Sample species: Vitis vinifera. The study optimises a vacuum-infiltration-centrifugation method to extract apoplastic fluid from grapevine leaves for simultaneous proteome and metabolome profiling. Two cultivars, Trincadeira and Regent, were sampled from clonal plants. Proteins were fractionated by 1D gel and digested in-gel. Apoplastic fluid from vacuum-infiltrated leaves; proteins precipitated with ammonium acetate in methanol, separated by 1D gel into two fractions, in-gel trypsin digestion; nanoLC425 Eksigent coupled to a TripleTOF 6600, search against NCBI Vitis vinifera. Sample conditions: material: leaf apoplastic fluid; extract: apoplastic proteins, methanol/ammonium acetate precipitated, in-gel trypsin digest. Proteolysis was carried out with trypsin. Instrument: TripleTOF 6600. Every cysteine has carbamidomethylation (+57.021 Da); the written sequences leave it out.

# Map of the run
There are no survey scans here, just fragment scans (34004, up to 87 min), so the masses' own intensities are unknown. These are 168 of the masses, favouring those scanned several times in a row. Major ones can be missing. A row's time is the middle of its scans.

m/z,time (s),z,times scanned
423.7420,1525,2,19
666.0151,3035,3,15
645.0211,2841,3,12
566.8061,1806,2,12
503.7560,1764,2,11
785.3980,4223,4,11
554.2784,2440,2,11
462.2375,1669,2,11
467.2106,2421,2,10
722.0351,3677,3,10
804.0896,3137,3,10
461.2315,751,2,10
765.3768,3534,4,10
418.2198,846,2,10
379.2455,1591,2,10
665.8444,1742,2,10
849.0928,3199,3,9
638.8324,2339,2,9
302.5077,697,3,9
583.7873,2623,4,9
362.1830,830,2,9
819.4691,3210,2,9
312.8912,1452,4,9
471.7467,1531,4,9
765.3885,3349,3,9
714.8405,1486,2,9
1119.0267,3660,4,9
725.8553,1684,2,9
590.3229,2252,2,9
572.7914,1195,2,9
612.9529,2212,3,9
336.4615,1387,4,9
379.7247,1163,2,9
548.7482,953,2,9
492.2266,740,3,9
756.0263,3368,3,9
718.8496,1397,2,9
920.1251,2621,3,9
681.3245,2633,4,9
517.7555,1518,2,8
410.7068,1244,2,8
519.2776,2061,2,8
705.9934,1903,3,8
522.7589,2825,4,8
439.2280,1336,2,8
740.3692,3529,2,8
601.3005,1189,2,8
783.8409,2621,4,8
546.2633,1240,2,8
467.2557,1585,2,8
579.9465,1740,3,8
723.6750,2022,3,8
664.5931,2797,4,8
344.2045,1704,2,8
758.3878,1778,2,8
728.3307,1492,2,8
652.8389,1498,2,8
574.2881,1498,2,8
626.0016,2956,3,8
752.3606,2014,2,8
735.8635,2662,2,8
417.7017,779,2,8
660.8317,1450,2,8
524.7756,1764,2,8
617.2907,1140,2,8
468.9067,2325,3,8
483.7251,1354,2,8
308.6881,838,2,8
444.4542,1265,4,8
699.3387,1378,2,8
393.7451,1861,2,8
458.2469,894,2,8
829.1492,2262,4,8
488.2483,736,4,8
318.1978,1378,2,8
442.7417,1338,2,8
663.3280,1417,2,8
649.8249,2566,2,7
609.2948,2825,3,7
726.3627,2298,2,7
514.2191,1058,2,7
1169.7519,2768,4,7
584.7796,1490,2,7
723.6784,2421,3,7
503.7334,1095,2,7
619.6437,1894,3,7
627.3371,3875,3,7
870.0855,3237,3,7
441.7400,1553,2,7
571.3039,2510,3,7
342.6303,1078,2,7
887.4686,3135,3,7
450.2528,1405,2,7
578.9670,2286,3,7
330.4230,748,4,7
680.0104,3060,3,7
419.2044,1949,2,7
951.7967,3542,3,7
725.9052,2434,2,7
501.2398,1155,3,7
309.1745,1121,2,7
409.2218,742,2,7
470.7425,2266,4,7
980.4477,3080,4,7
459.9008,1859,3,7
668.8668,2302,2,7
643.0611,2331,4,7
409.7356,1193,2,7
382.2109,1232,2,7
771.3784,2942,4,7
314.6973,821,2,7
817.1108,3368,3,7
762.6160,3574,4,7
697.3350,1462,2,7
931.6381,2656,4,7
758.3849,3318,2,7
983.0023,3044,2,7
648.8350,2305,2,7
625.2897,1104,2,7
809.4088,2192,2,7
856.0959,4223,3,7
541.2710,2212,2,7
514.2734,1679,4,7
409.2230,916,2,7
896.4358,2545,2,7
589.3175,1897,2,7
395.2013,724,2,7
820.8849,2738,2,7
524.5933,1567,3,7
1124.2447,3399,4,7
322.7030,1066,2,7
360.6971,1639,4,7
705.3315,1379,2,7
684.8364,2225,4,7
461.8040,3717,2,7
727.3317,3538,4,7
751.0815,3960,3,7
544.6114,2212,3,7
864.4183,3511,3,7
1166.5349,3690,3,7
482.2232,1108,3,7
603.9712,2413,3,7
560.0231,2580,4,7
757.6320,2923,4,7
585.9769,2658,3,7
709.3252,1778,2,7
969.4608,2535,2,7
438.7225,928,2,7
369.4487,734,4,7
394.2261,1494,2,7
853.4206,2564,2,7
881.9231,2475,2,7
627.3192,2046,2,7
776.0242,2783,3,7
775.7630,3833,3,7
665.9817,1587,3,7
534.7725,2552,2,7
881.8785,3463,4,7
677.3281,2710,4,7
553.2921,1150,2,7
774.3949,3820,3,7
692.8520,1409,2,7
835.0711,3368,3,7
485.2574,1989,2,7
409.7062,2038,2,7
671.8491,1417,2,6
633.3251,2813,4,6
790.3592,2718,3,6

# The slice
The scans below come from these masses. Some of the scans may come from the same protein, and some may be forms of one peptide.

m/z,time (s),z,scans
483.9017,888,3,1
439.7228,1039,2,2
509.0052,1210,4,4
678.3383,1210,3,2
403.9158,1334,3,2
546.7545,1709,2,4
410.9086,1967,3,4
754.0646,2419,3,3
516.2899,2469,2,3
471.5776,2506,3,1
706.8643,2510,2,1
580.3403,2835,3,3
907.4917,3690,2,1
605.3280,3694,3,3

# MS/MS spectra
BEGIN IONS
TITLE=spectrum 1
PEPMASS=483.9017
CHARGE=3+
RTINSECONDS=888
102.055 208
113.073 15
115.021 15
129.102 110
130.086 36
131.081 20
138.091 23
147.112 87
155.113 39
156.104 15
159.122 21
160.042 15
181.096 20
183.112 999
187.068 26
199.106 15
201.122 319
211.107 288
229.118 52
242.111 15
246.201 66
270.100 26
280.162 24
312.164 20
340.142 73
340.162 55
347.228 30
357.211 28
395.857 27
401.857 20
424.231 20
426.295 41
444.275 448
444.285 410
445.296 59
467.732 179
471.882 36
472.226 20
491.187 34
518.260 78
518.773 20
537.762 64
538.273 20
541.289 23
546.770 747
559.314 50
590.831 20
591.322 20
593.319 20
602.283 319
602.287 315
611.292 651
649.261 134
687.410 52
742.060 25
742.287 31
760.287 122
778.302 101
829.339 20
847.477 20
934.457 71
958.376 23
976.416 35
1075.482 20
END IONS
Fragment annotation: 102.055 a1; 129.102 y1-H2O; 130.086 y1-NH3; 147.112 y1; 181.096 internal PT-H2O; 187.068 internal EG; 199.106 internal PT; 201.122 a2; 211.107 b2-H2O; 229.118 b2; 280.162 y5 2+; 340.142 b3-H2O; 347.228 y3; 424.231 y7 2+; 444.285 y4; 445.296 y4 13C; 467.732 y8 2+; 491.187 internal SCKD; 518.260 y9 2+; 537.762 y10-H2O 2+; 538.273 y10-NH3 2+; 541.289 y5-H2O; 546.770 y10 2+; 559.314 y5; 602.287 y11-H2O 2+; 611.292 y11 2+; 687.410 y6; 934.457 y8; 1075.482 y10-NH3
Call: EVEGTSCKDPTVK, 99%

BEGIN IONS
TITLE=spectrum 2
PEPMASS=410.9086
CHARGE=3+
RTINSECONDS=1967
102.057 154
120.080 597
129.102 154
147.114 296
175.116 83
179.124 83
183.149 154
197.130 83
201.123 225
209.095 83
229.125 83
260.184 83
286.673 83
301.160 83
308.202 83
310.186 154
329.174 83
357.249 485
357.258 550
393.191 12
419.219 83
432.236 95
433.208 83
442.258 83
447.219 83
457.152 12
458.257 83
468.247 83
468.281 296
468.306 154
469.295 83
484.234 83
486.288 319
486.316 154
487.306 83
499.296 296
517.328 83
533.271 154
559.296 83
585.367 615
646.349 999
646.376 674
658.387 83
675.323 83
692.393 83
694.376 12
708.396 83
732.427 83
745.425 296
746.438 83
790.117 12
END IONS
Fragment annotation: 102.057 imm(E); 120.080 imm(F); 129.102 y1-H2O; 147.114 y1; 179.124 y3 2+; 329.174 b3; 357.249 y3; 433.208 internal GFVE; 442.258 b4; 447.219 internal ELGF; 468.281 y4-H2O; 486.288 y4; 499.296 b5; 585.367 y5; 646.349 b6; 732.427 y6; 745.425 b7; 746.438 b7 13C
Call: AKELGFVEPLK, 99%

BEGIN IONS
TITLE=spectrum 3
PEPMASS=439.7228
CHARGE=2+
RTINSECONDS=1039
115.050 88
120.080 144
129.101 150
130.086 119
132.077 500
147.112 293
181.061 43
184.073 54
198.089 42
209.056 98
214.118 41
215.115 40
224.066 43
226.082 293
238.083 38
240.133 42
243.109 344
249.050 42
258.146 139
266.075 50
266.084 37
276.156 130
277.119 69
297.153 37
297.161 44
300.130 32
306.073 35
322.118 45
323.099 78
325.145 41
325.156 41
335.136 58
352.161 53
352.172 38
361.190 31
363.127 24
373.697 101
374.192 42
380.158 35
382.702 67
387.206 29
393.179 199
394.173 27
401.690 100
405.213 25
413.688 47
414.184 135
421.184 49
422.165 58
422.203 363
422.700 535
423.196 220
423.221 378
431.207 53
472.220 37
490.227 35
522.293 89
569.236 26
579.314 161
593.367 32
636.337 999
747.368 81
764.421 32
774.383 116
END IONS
Fragment annotation: 115.050 internal GG; 120.080 imm(F); 129.101 y1-H2O; 130.086 y1-NH3; 147.112 y1; 214.118 internal GGV; 215.115 a2; 226.082 b2-NH3; 243.109 b2; 258.146 y2-H2O; 276.156 y2; 277.119 internal FE; 300.130 b3; 361.190 internal GGVF; 373.697 y7-H2O 2+; 374.192 y7-NH3 2+; 382.702 y7 2+; 405.213 y3-H2O; 423.221 y3; 431.207 prec-NH3 2+; 522.293 y4; 579.314 y5; 636.337 y6; 747.368 y7-NH3
Call: NQGGVFEK, 99%

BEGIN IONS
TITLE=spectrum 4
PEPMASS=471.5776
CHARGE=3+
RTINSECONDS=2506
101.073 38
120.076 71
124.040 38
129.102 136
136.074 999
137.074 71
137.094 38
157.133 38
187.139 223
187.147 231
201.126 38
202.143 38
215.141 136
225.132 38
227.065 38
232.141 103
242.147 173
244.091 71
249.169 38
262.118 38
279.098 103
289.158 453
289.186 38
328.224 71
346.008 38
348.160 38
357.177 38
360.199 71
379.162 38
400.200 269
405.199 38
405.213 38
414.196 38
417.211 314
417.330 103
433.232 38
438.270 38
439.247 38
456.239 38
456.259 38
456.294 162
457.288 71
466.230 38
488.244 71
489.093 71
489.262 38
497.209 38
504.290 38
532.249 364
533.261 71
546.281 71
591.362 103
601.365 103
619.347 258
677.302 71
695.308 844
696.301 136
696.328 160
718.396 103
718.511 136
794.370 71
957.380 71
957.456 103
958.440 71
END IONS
Fragment annotation: 101.073 imm(Q); 136.074 imm(Y); 187.147 a2; 215.141 b2; 232.141 y2; 242.147 internal IQ; 244.091 internal DQ; 279.098 internal YD; 289.158 y3; 328.224 b3; 348.160 y6 2+; 400.200 y4-NH3; 405.213 internal IQY; 417.211 y4; 438.270 b4-H2O; 439.247 b4-NH3; 456.294 b4; 504.290 internal IQYV; 532.249 y5; 533.261 y5 13C; 619.347 b5; 677.302 y6-H2O; 695.308 y6; 696.301 y6 13C; 718.396 b6; 794.370 y7; 957.456 y8
Call: TIIQYVYDQGGR, 99%

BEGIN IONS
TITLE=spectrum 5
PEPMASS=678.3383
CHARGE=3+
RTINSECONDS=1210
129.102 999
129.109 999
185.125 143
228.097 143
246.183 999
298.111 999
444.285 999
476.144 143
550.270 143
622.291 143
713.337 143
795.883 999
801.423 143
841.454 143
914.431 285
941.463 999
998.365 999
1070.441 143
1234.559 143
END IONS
Fragment annotation: 129.102 a2; 246.183 y2; 444.285 y4; 550.270 b11 2+; 713.337 b7; 941.463 b9
Call: GVVDGREVEGTSCKDPTVK, 90%

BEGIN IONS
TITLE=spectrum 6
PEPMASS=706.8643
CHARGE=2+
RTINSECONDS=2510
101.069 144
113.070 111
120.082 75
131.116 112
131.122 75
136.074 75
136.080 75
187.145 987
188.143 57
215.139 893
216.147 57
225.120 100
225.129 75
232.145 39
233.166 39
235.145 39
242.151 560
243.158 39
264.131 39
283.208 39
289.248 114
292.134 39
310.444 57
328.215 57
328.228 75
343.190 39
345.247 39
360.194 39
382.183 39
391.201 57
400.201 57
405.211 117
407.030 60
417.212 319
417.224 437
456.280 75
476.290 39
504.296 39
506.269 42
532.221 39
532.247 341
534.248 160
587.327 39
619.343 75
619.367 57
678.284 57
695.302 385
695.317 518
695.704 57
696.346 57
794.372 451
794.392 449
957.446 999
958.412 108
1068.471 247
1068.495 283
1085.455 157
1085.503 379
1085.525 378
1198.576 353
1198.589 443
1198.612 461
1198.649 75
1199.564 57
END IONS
Same neutral mass as scan 4, at another charge and at about the same time. Shared peaks include that scan's b2, b3, b5, y2, y5, y6, y7 and y8.
Fragment annotation: 101.069 imm(Q); 136.074 imm(Y); 187.145 a2; 215.139 b2; 232.145 y2; 242.151 internal IQ; 243.158 internal IQ 13C; 264.131 internal QY-CO; 292.134 internal QY; 328.228 b3; 391.201 internal QYV; 400.201 y4-NH3; 405.211 internal IQY; 417.224 y4; 456.280 b4; 532.247 y5; 534.248 y9-H2O 2+; 619.343 b5; 678.284 y6-NH3; 695.317 y6; 794.372 y7; 957.446 y8; 1068.471 y9-NH3; 1085.503 y9; 1198.589 y10
Call: TIIQYVYDQGGR, 99%

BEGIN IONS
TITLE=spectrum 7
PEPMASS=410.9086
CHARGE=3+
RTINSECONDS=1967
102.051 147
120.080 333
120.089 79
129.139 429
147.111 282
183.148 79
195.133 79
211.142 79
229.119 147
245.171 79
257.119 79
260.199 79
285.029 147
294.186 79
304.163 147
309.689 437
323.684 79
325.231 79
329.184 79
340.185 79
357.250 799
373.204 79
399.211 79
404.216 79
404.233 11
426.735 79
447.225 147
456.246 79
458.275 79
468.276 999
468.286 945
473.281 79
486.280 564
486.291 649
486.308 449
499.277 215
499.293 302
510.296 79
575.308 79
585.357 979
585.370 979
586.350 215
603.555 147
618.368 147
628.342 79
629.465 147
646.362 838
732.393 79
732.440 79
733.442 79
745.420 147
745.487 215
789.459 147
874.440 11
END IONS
The same precursor as scan 2 and at about the same time. The peaks in common include scan 2's b5, b6, b7, y1, y3, y4, y5 and y6.
Fragment annotation: 120.080 imm(F); 147.111 y1; 183.148 internal PL-CO; 211.142 internal PL; 229.119 internal VE; 260.199 y2; 304.163 internal GFV; 323.684 b6 2+; 329.184 b3; 340.185 internal EPL; 357.250 y3; 373.204 b7 2+; 447.225 internal ELGF; 468.286 y4-H2O; 486.280 b9 2+; 486.291 y4; 499.293 b5; 585.357 y5; 618.368 a6; 628.342 b6-H2O; 646.362 b6; 732.440 y6; 745.420 b7; 789.459 y7; 874.440 b8
Call: AKELGFVEPLK, 99%

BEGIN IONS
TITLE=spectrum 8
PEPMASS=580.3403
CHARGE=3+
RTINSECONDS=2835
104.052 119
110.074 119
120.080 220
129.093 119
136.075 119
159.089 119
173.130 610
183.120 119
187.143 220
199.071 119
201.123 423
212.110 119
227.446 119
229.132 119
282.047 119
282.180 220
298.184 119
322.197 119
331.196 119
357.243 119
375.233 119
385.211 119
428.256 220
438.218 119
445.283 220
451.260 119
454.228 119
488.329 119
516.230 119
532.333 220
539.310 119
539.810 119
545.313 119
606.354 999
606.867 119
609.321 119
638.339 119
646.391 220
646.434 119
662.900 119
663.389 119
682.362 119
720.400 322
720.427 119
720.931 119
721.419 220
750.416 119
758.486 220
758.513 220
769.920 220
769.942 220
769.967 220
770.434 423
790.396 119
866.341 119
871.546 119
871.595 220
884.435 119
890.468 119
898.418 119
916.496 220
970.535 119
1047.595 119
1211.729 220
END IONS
Fragment annotation: 173.130 a2; 183.120 b2-H2O; 201.123 b2; 282.180 b3-H2O; 428.256 y4-NH3; 445.283 y4; 454.228 internal LPNE; 532.333 y5; 606.354 y11 2+; 662.900 y12 2+; 720.427 y13 2+; 720.931 y13 2+ 13C; 758.486 y7; 769.942 y14 2+; 871.595 y8; 1211.729 y11
Call: VTVDLPNELLISAAKR, 99%

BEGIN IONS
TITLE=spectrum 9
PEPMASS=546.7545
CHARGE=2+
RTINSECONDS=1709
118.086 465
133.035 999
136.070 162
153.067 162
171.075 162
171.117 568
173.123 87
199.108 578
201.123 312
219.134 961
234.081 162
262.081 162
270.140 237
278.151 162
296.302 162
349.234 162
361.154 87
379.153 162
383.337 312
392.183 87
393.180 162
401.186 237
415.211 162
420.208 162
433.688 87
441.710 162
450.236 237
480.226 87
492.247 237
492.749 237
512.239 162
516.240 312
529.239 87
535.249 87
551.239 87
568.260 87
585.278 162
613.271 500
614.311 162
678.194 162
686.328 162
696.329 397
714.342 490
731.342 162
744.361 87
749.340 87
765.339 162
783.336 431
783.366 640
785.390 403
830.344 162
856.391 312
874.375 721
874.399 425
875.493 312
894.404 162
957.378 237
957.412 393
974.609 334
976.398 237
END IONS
Fragment annotation: 118.086 y1; 199.108 b2; 201.123 y2-H2O; 219.134 y2; 278.151 b3-H2O; 361.154 y3-H2O; 450.236 b5; 516.240 internal PPGYT; 696.329 b7-H2O; 714.342 b7; 874.375 b8; 894.404 y8; 957.412 b9-H2O
Call: TPPPGYTCTV, 99%

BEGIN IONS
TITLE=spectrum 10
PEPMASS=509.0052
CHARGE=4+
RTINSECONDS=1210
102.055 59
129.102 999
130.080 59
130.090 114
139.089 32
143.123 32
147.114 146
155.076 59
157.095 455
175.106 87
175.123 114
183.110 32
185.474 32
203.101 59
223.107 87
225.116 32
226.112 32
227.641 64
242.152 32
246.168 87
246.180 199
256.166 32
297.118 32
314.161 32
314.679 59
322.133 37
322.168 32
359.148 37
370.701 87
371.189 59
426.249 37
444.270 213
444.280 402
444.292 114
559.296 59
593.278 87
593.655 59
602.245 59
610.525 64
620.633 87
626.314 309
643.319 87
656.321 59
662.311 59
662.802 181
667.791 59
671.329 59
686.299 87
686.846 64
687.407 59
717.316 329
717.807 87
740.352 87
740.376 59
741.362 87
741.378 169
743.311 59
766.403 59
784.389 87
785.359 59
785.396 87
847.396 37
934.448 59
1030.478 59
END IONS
Relative to scan 1, the neutral mass is about 583.31 Da heavier. Recurring here: scan 1's y1, y4, y6 and y8.
Fragment annotation: 102.055 imm(E); 129.102 a2; 130.090 y1-NH3; 139.089 b2-H2O; 147.114 y1; 157.095 b2; 246.180 y2; 256.166 b3; 371.189 b4; 444.280 y4; 559.296 y5; 593.278 y16 3+; 626.314 y17 3+; 687.407 y6; 934.448 y8
Call: GVVDGREVEGTSCKDPTVK, 99%

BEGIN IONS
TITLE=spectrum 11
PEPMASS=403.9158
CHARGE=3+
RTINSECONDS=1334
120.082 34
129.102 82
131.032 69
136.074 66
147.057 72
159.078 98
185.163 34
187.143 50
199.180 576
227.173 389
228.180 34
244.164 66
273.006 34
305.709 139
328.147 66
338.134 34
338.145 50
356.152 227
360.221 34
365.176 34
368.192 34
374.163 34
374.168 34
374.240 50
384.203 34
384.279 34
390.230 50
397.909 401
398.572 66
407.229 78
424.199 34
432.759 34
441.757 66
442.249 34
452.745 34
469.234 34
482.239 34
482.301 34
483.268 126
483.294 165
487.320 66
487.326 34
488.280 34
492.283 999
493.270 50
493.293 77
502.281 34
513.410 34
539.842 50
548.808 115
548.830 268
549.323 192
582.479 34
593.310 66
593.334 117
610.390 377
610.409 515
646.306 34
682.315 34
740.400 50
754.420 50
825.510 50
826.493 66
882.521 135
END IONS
Fragment annotation: 129.102 y1-H2O; 159.078 internal TG; 199.180 a2; 227.173 b2; 228.180 b2 13C; 244.164 y2; 305.709 y5 2+; 397.909 prec-H2O 3+; 432.759 y9-H2O 2+; 441.757 y9 2+; 442.249 b5; 483.268 y10-H2O 2+; 492.283 y10 2+; 539.842 y11-H2O 2+; 548.830 y11 2+; 549.323 y11 2+ 13C; 610.409 y5; 825.510 y8; 882.521 y9
Call: ILTGGGTPLRPK, 99%

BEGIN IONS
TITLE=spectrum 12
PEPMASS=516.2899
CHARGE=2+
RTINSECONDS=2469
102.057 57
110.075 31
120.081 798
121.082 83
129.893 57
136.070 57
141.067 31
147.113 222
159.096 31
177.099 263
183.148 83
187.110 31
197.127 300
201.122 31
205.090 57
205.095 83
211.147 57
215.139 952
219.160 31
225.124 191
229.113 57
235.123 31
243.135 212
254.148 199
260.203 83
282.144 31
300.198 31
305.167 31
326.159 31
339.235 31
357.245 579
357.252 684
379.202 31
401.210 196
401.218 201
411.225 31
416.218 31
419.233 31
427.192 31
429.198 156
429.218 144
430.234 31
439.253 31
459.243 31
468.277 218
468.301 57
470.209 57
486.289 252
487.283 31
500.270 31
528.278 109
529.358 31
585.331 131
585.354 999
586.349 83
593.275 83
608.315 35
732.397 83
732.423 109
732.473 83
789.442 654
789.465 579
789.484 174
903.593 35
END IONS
Compared with scan 2, this peptide measures about 199.14 Da lighter. Shared peaks include scan 2's y1, y3, y4, y5 and y6.
Fragment annotation: 102.057 a1; 120.081 imm(F); 121.082 imm(F) 13C; 147.113 y1; 177.099 internal GF-CO; 183.148 internal PL-CO; 201.122 internal VE-CO; 205.095 internal GF; 211.147 internal PL; 215.139 a2; 225.124 b2-H2O; 229.113 internal VE; 243.135 b2; 260.203 y2; 282.144 b3-H2O; 339.235 y3-H2O; 357.252 y3; 429.218 b4-H2O; 439.253 internal VEPL; 468.277 y4-H2O; 486.289 y4; 528.278 b5-H2O; 585.354 y5; 586.349 y5 13C; 732.423 y6; 789.442 y7
Call: ELGFVEPLK, 95%

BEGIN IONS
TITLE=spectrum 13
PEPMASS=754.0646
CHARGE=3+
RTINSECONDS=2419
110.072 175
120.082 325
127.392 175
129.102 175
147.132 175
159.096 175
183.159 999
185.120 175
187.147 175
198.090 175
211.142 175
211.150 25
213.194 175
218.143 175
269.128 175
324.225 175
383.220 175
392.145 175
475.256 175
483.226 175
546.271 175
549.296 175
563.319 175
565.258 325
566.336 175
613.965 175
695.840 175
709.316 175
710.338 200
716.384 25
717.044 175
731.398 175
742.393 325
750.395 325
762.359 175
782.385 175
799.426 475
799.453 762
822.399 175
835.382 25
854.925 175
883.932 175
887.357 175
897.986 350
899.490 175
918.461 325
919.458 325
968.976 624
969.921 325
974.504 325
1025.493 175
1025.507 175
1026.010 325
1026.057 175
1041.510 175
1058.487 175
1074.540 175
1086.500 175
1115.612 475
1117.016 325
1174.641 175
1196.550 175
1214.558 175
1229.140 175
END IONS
Fragment annotation: 110.072 imm(H); 129.102 y1-H2O; 211.142 b2; 218.143 y2; 324.225 b3; 383.220 internal PITA; 546.271 y5; 549.296 y11-H2O 2+; 731.398 b14 2+; 742.393 y7; 782.385 y8-NH3; 799.426 y8; 918.461 y18 2+; 968.976 y19 2+; 1025.507 y20 2+; 1026.010 y20 2+ 13C; 1041.510 y10-NH3; 1058.487 y10
Call: LPITAGQVDHIGCVGPVNDVAK, 90%

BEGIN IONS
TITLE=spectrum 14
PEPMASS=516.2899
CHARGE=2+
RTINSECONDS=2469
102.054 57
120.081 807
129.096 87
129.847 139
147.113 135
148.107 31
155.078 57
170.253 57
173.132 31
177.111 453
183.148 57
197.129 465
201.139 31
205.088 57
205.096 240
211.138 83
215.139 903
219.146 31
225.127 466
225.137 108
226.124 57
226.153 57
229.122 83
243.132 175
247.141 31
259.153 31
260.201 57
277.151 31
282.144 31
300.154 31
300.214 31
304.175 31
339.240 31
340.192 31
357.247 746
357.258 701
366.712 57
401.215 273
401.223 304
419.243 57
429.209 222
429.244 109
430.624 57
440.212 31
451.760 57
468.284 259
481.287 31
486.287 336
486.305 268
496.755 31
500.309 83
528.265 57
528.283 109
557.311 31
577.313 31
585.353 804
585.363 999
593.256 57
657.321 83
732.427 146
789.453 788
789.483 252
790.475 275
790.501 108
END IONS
Same precursor as scan 12 and at about the same time. Recurring here: scan 12's b2, y1, y2, y3, y4, y5, y6 and y7.
Fragment annotation: 102.054 a1; 120.081 imm(F); 147.113 y1; 205.096 internal GF; 215.139 a2; 219.146 internal FV-CO; 225.127 b2-H2O; 243.132 b2; 247.141 internal FV; 260.201 y2; 282.144 b3-H2O; 300.154 b3; 339.240 y3-H2O; 357.247 y3; 366.712 y6 2+; 429.209 b4-H2O; 451.760 y8 2+; 468.284 y4-H2O; 486.287 y4; 528.283 b5-H2O; 585.363 y5; 657.321 b6-H2O; 732.427 y6; 789.453 y7
Call: ELGFVEPLK, 98%

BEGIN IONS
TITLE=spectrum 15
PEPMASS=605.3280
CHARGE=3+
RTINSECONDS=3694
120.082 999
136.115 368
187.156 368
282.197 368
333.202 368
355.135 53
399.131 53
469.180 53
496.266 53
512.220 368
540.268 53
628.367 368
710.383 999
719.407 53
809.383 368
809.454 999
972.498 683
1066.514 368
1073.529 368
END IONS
Fragment annotation: 120.082 imm(F); 333.202 y3; 496.266 y4; 540.268 b5-NH3; 628.367 b6; 710.383 y6; 809.454 y7; 972.498 y8; 1073.529 y9
Call: QFPLAAITYVDVYSVK, 90%

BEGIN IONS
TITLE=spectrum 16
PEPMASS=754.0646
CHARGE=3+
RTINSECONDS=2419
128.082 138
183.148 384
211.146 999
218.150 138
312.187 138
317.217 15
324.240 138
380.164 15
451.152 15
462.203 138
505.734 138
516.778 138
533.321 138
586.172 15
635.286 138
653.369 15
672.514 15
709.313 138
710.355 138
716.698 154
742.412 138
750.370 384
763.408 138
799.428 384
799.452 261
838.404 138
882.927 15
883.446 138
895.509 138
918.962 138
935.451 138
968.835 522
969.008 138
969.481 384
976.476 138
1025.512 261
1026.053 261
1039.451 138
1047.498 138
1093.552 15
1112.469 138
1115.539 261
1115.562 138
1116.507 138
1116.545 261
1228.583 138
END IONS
Same precursor as scan 13 and at about the same time. The peaks in common include scan 13's b2, y2, y8 and y20 2+.
Fragment annotation: 183.148 a2; 211.146 b2; 218.150 y2; 312.187 internal PIT; 317.217 y3; 324.240 b3; 516.778 b10 2+; 742.412 y7; 763.408 b8-NH3; 799.428 y8; 882.927 y17 2+; 895.509 b9; 969.008 y19 2+; 1025.512 y20 2+; 1115.562 y11
Call: LPITAGQVDHIGCVGPVNDVAK, 90%

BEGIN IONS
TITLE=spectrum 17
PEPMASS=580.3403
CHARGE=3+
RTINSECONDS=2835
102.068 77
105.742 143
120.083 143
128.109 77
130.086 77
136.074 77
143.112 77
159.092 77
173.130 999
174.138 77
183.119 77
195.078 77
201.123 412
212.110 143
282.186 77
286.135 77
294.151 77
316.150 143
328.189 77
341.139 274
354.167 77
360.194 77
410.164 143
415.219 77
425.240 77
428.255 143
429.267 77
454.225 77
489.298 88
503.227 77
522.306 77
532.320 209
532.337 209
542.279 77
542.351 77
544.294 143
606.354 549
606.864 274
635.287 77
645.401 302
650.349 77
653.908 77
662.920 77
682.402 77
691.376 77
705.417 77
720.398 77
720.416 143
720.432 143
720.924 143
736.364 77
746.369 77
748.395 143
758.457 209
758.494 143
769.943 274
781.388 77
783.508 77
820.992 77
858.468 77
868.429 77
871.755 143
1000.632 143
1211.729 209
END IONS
The same precursor as scan 8 and at about the same time. Recurring here: that scan's b2, y5, y7, y11, y11 2+, y13 2+ and y14 2+.
Fragment annotation: 173.130 a2; 183.119 b2-H2O; 201.123 b2; 282.186 b3-H2O; 316.150 internal TVD; 328.189 internal VDL; 415.219 b4; 425.240 internal VDLP; 428.255 y4-NH3; 454.225 internal LPNE; 532.320 y5; 606.354 y11 2+; 606.864 y11 2+ 13C; 645.401 y6; 653.908 y12-H2O 2+; 662.920 y12 2+; 720.416 y13 2+; 720.924 y13 2+ 13C; 758.494 y7; 769.943 y14 2+; 868.429 b8; 1000.632 y9; 1211.729 y11
Call: VTVDLPNELLISAAKR, 99%

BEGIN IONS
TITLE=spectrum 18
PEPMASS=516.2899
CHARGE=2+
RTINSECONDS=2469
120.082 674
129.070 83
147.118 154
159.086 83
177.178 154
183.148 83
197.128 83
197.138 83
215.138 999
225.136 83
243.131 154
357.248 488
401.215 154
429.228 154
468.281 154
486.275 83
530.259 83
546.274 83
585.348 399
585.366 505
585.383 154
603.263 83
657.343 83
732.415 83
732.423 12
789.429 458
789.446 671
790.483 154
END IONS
Same precursor as scan 12 and at about the same time. Shared peaks include scan 12's b2, y1, y3, y5, y6 and y7.
Fragment annotation: 120.082 imm(F); 147.118 y1; 215.138 a2; 243.131 b2; 357.248 y3; 429.228 b4-H2O; 468.281 y4-H2O; 486.275 y4; 546.274 b5; 585.366 y5; 657.343 b6-H2O; 732.423 y6; 789.446 y7
Call: ELGFVEPLK, 90%

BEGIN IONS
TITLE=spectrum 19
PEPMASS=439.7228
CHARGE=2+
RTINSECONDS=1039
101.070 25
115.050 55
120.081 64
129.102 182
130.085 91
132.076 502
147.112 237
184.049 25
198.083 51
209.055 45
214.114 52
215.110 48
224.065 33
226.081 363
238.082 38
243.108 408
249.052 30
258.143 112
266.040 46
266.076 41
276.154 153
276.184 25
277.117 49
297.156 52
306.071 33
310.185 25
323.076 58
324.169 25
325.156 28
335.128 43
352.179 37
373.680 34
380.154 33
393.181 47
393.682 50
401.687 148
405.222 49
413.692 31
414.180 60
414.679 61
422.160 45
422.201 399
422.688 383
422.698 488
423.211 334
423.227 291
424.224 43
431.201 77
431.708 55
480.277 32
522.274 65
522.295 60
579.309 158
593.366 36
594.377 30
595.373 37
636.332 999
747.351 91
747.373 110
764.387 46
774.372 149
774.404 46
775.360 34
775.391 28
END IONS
Same precursor as scan 3 and at about the same time. Shared peaks include that scan's b2, y1, y2, y3, y4, y5 and y6.
Fragment annotation: 101.070 imm(Q); 115.050 internal GG; 120.081 imm(F); 129.102 y1-H2O; 130.085 y1-NH3; 147.112 y1; 214.114 internal GGV; 215.110 a2; 226.081 b2-NH3; 243.108 b2; 258.143 y2-H2O; 276.154 y2; 277.117 internal FE; 423.227 y3; 424.224 y3 13C; 431.201 prec-NH3 2+; 431.708 prec-NH3 2+ 13C; 522.295 y4; 579.309 y5; 636.332 y6; 747.373 y7-NH3; 764.387 y7
Call: NQGGVFEK, 99%

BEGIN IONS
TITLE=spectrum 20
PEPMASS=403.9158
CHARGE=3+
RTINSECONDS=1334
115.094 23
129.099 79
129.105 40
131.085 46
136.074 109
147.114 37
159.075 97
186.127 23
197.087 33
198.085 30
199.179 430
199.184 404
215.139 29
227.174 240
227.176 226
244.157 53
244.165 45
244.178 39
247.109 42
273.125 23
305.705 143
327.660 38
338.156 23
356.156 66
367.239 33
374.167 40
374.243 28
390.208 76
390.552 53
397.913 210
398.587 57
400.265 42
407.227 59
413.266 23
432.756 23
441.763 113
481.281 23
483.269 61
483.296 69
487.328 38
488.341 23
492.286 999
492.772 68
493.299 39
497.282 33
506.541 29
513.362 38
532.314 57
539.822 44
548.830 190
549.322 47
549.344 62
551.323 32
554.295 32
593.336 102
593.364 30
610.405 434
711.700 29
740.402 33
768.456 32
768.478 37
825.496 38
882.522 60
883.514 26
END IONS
Same precursor as scan 11 and at about the same time. The peaks in common include that scan's y2, y5, y5 2+, y8, y9, y9 2+, y10 2+ and y11 2+.
Fragment annotation: 129.105 y1-H2O; 131.085 internal TG-CO; 147.114 y1; 159.075 internal TG; 199.179 a2; 215.139 internal LT; 227.176 b2; 244.165 y2; 273.125 internal TGGG; 305.705 y5 2+; 367.239 b4-H2O; 397.913 prec-H2O 3+; 400.265 y3; 432.756 y9-H2O 2+; 441.763 y9 2+; 481.281 b6-H2O; 483.269 y10-H2O 2+; 492.286 y10 2+; 513.362 y4; 532.314 b11 2+; 539.822 y11-H2O 2+; 548.830 y11 2+; 549.322 y11 2+ 13C; 593.364 y5-NH3; 610.405 y5; 768.478 y7; 825.496 y8; 882.522 y9; 883.514 y9 13C
Call: ILTGGGTPLRPK, 99%

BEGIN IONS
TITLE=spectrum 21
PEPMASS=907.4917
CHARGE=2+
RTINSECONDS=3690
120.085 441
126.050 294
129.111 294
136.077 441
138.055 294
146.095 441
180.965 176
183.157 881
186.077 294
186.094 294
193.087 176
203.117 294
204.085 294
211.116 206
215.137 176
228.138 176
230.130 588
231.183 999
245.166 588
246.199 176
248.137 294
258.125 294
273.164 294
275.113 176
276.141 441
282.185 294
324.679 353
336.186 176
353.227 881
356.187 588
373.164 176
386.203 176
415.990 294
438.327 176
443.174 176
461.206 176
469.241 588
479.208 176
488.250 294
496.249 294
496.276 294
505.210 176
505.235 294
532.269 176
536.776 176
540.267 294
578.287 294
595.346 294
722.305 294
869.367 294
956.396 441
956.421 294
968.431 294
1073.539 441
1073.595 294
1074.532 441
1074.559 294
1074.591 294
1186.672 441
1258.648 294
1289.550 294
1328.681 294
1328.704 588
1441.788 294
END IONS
Fragment annotation: 136.077 imm(Y); 248.137 a2; 258.125 b2-H2O; 276.141 b2; 282.185 internal PLA; 469.241 b4-NH3; 479.208 internal TYVD; 496.276 y4; 595.346 y5; 1073.539 y9; 1074.532 y9 13C; 1074.559 y9 13C; 1328.704 y12; 1441.788 y13
Call: QFPLAAITYVDVYSVK, 90%

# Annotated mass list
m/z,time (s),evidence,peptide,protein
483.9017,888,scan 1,EVEGTSCKDPTVK,GDSL esterase/lipase (A0ABY9BCZ8)
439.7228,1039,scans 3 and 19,NQGGVFEK,GDSL esterase/lipase (A0ABY9BCZ8)
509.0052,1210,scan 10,GVVDGREVEGTSCKDPTVK,GDSL esterase/lipase (A0ABY9BCZ8)
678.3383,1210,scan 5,GVVDGREVEGTSCKDPTVK,GDSL esterase/lipase (A0ABY9BCZ8)
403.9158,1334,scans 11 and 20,ILTGGGTPLRPK,"glucan endo-1,3-beta-D-glucosidase (A0A438IKZ7)"
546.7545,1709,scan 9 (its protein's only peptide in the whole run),TPPPGYTCTV,Bifunctional inhibitor/plant lipid transfer protein/seed storage helical domain-containing protein (A0ABY9CSR7) (rests on one peptide)
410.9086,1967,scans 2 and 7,AKELGFVEPLK,GDSL esterase/lipase (A0ABY9BCZ8)
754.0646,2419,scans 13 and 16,LPITAGQVDHIGCVGPVNDVAK,GDSL esterase/lipase (A0ABY9BCZ8)
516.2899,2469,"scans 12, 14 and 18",ELGFVEPLK,GDSL esterase/lipase (A0ABY9BCZ8)
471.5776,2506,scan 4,TIIQYVYDQGGR,GDSL esterase/lipase (A0ABY9BCZ8)
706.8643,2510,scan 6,TIIQYVYDQGGR,GDSL esterase/lipase (A0ABY9BCZ8)
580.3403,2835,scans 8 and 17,VTVDLPNELLISAAKR,"glucan endo-1,3-beta-D-glucosidase (A0A438IKZ7)"
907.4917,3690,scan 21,QFPLAAITYVDVYSVK,GDSL esterase/lipase (A0ABY9BCZ8)
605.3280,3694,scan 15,QFPLAAITYVDVYSVK,GDSL esterase/lipase (A0ABY9BCZ8)

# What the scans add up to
- Scans 1, 2, 3, 4, 5, 6, 7, 10, 12, 13, 14, 15, 16, 18, 19 and 21: 8 peptides of GDSL esterase/lipase (VitviT2T_000615, A0ABY9BCZ8). These scans cover residues 148-155, 203-214, 234-255, 271-286, 293-303 and 324-342 of its 381 residues.
- Scans 8, 11, 17 and 20: 2 peptides of glucan endo-1,3-beta-D-glucosidase (VvCHDp000863_2, A0A438IKZ7). These scans cover residues 73-88 and 292-303 of its 490 residues.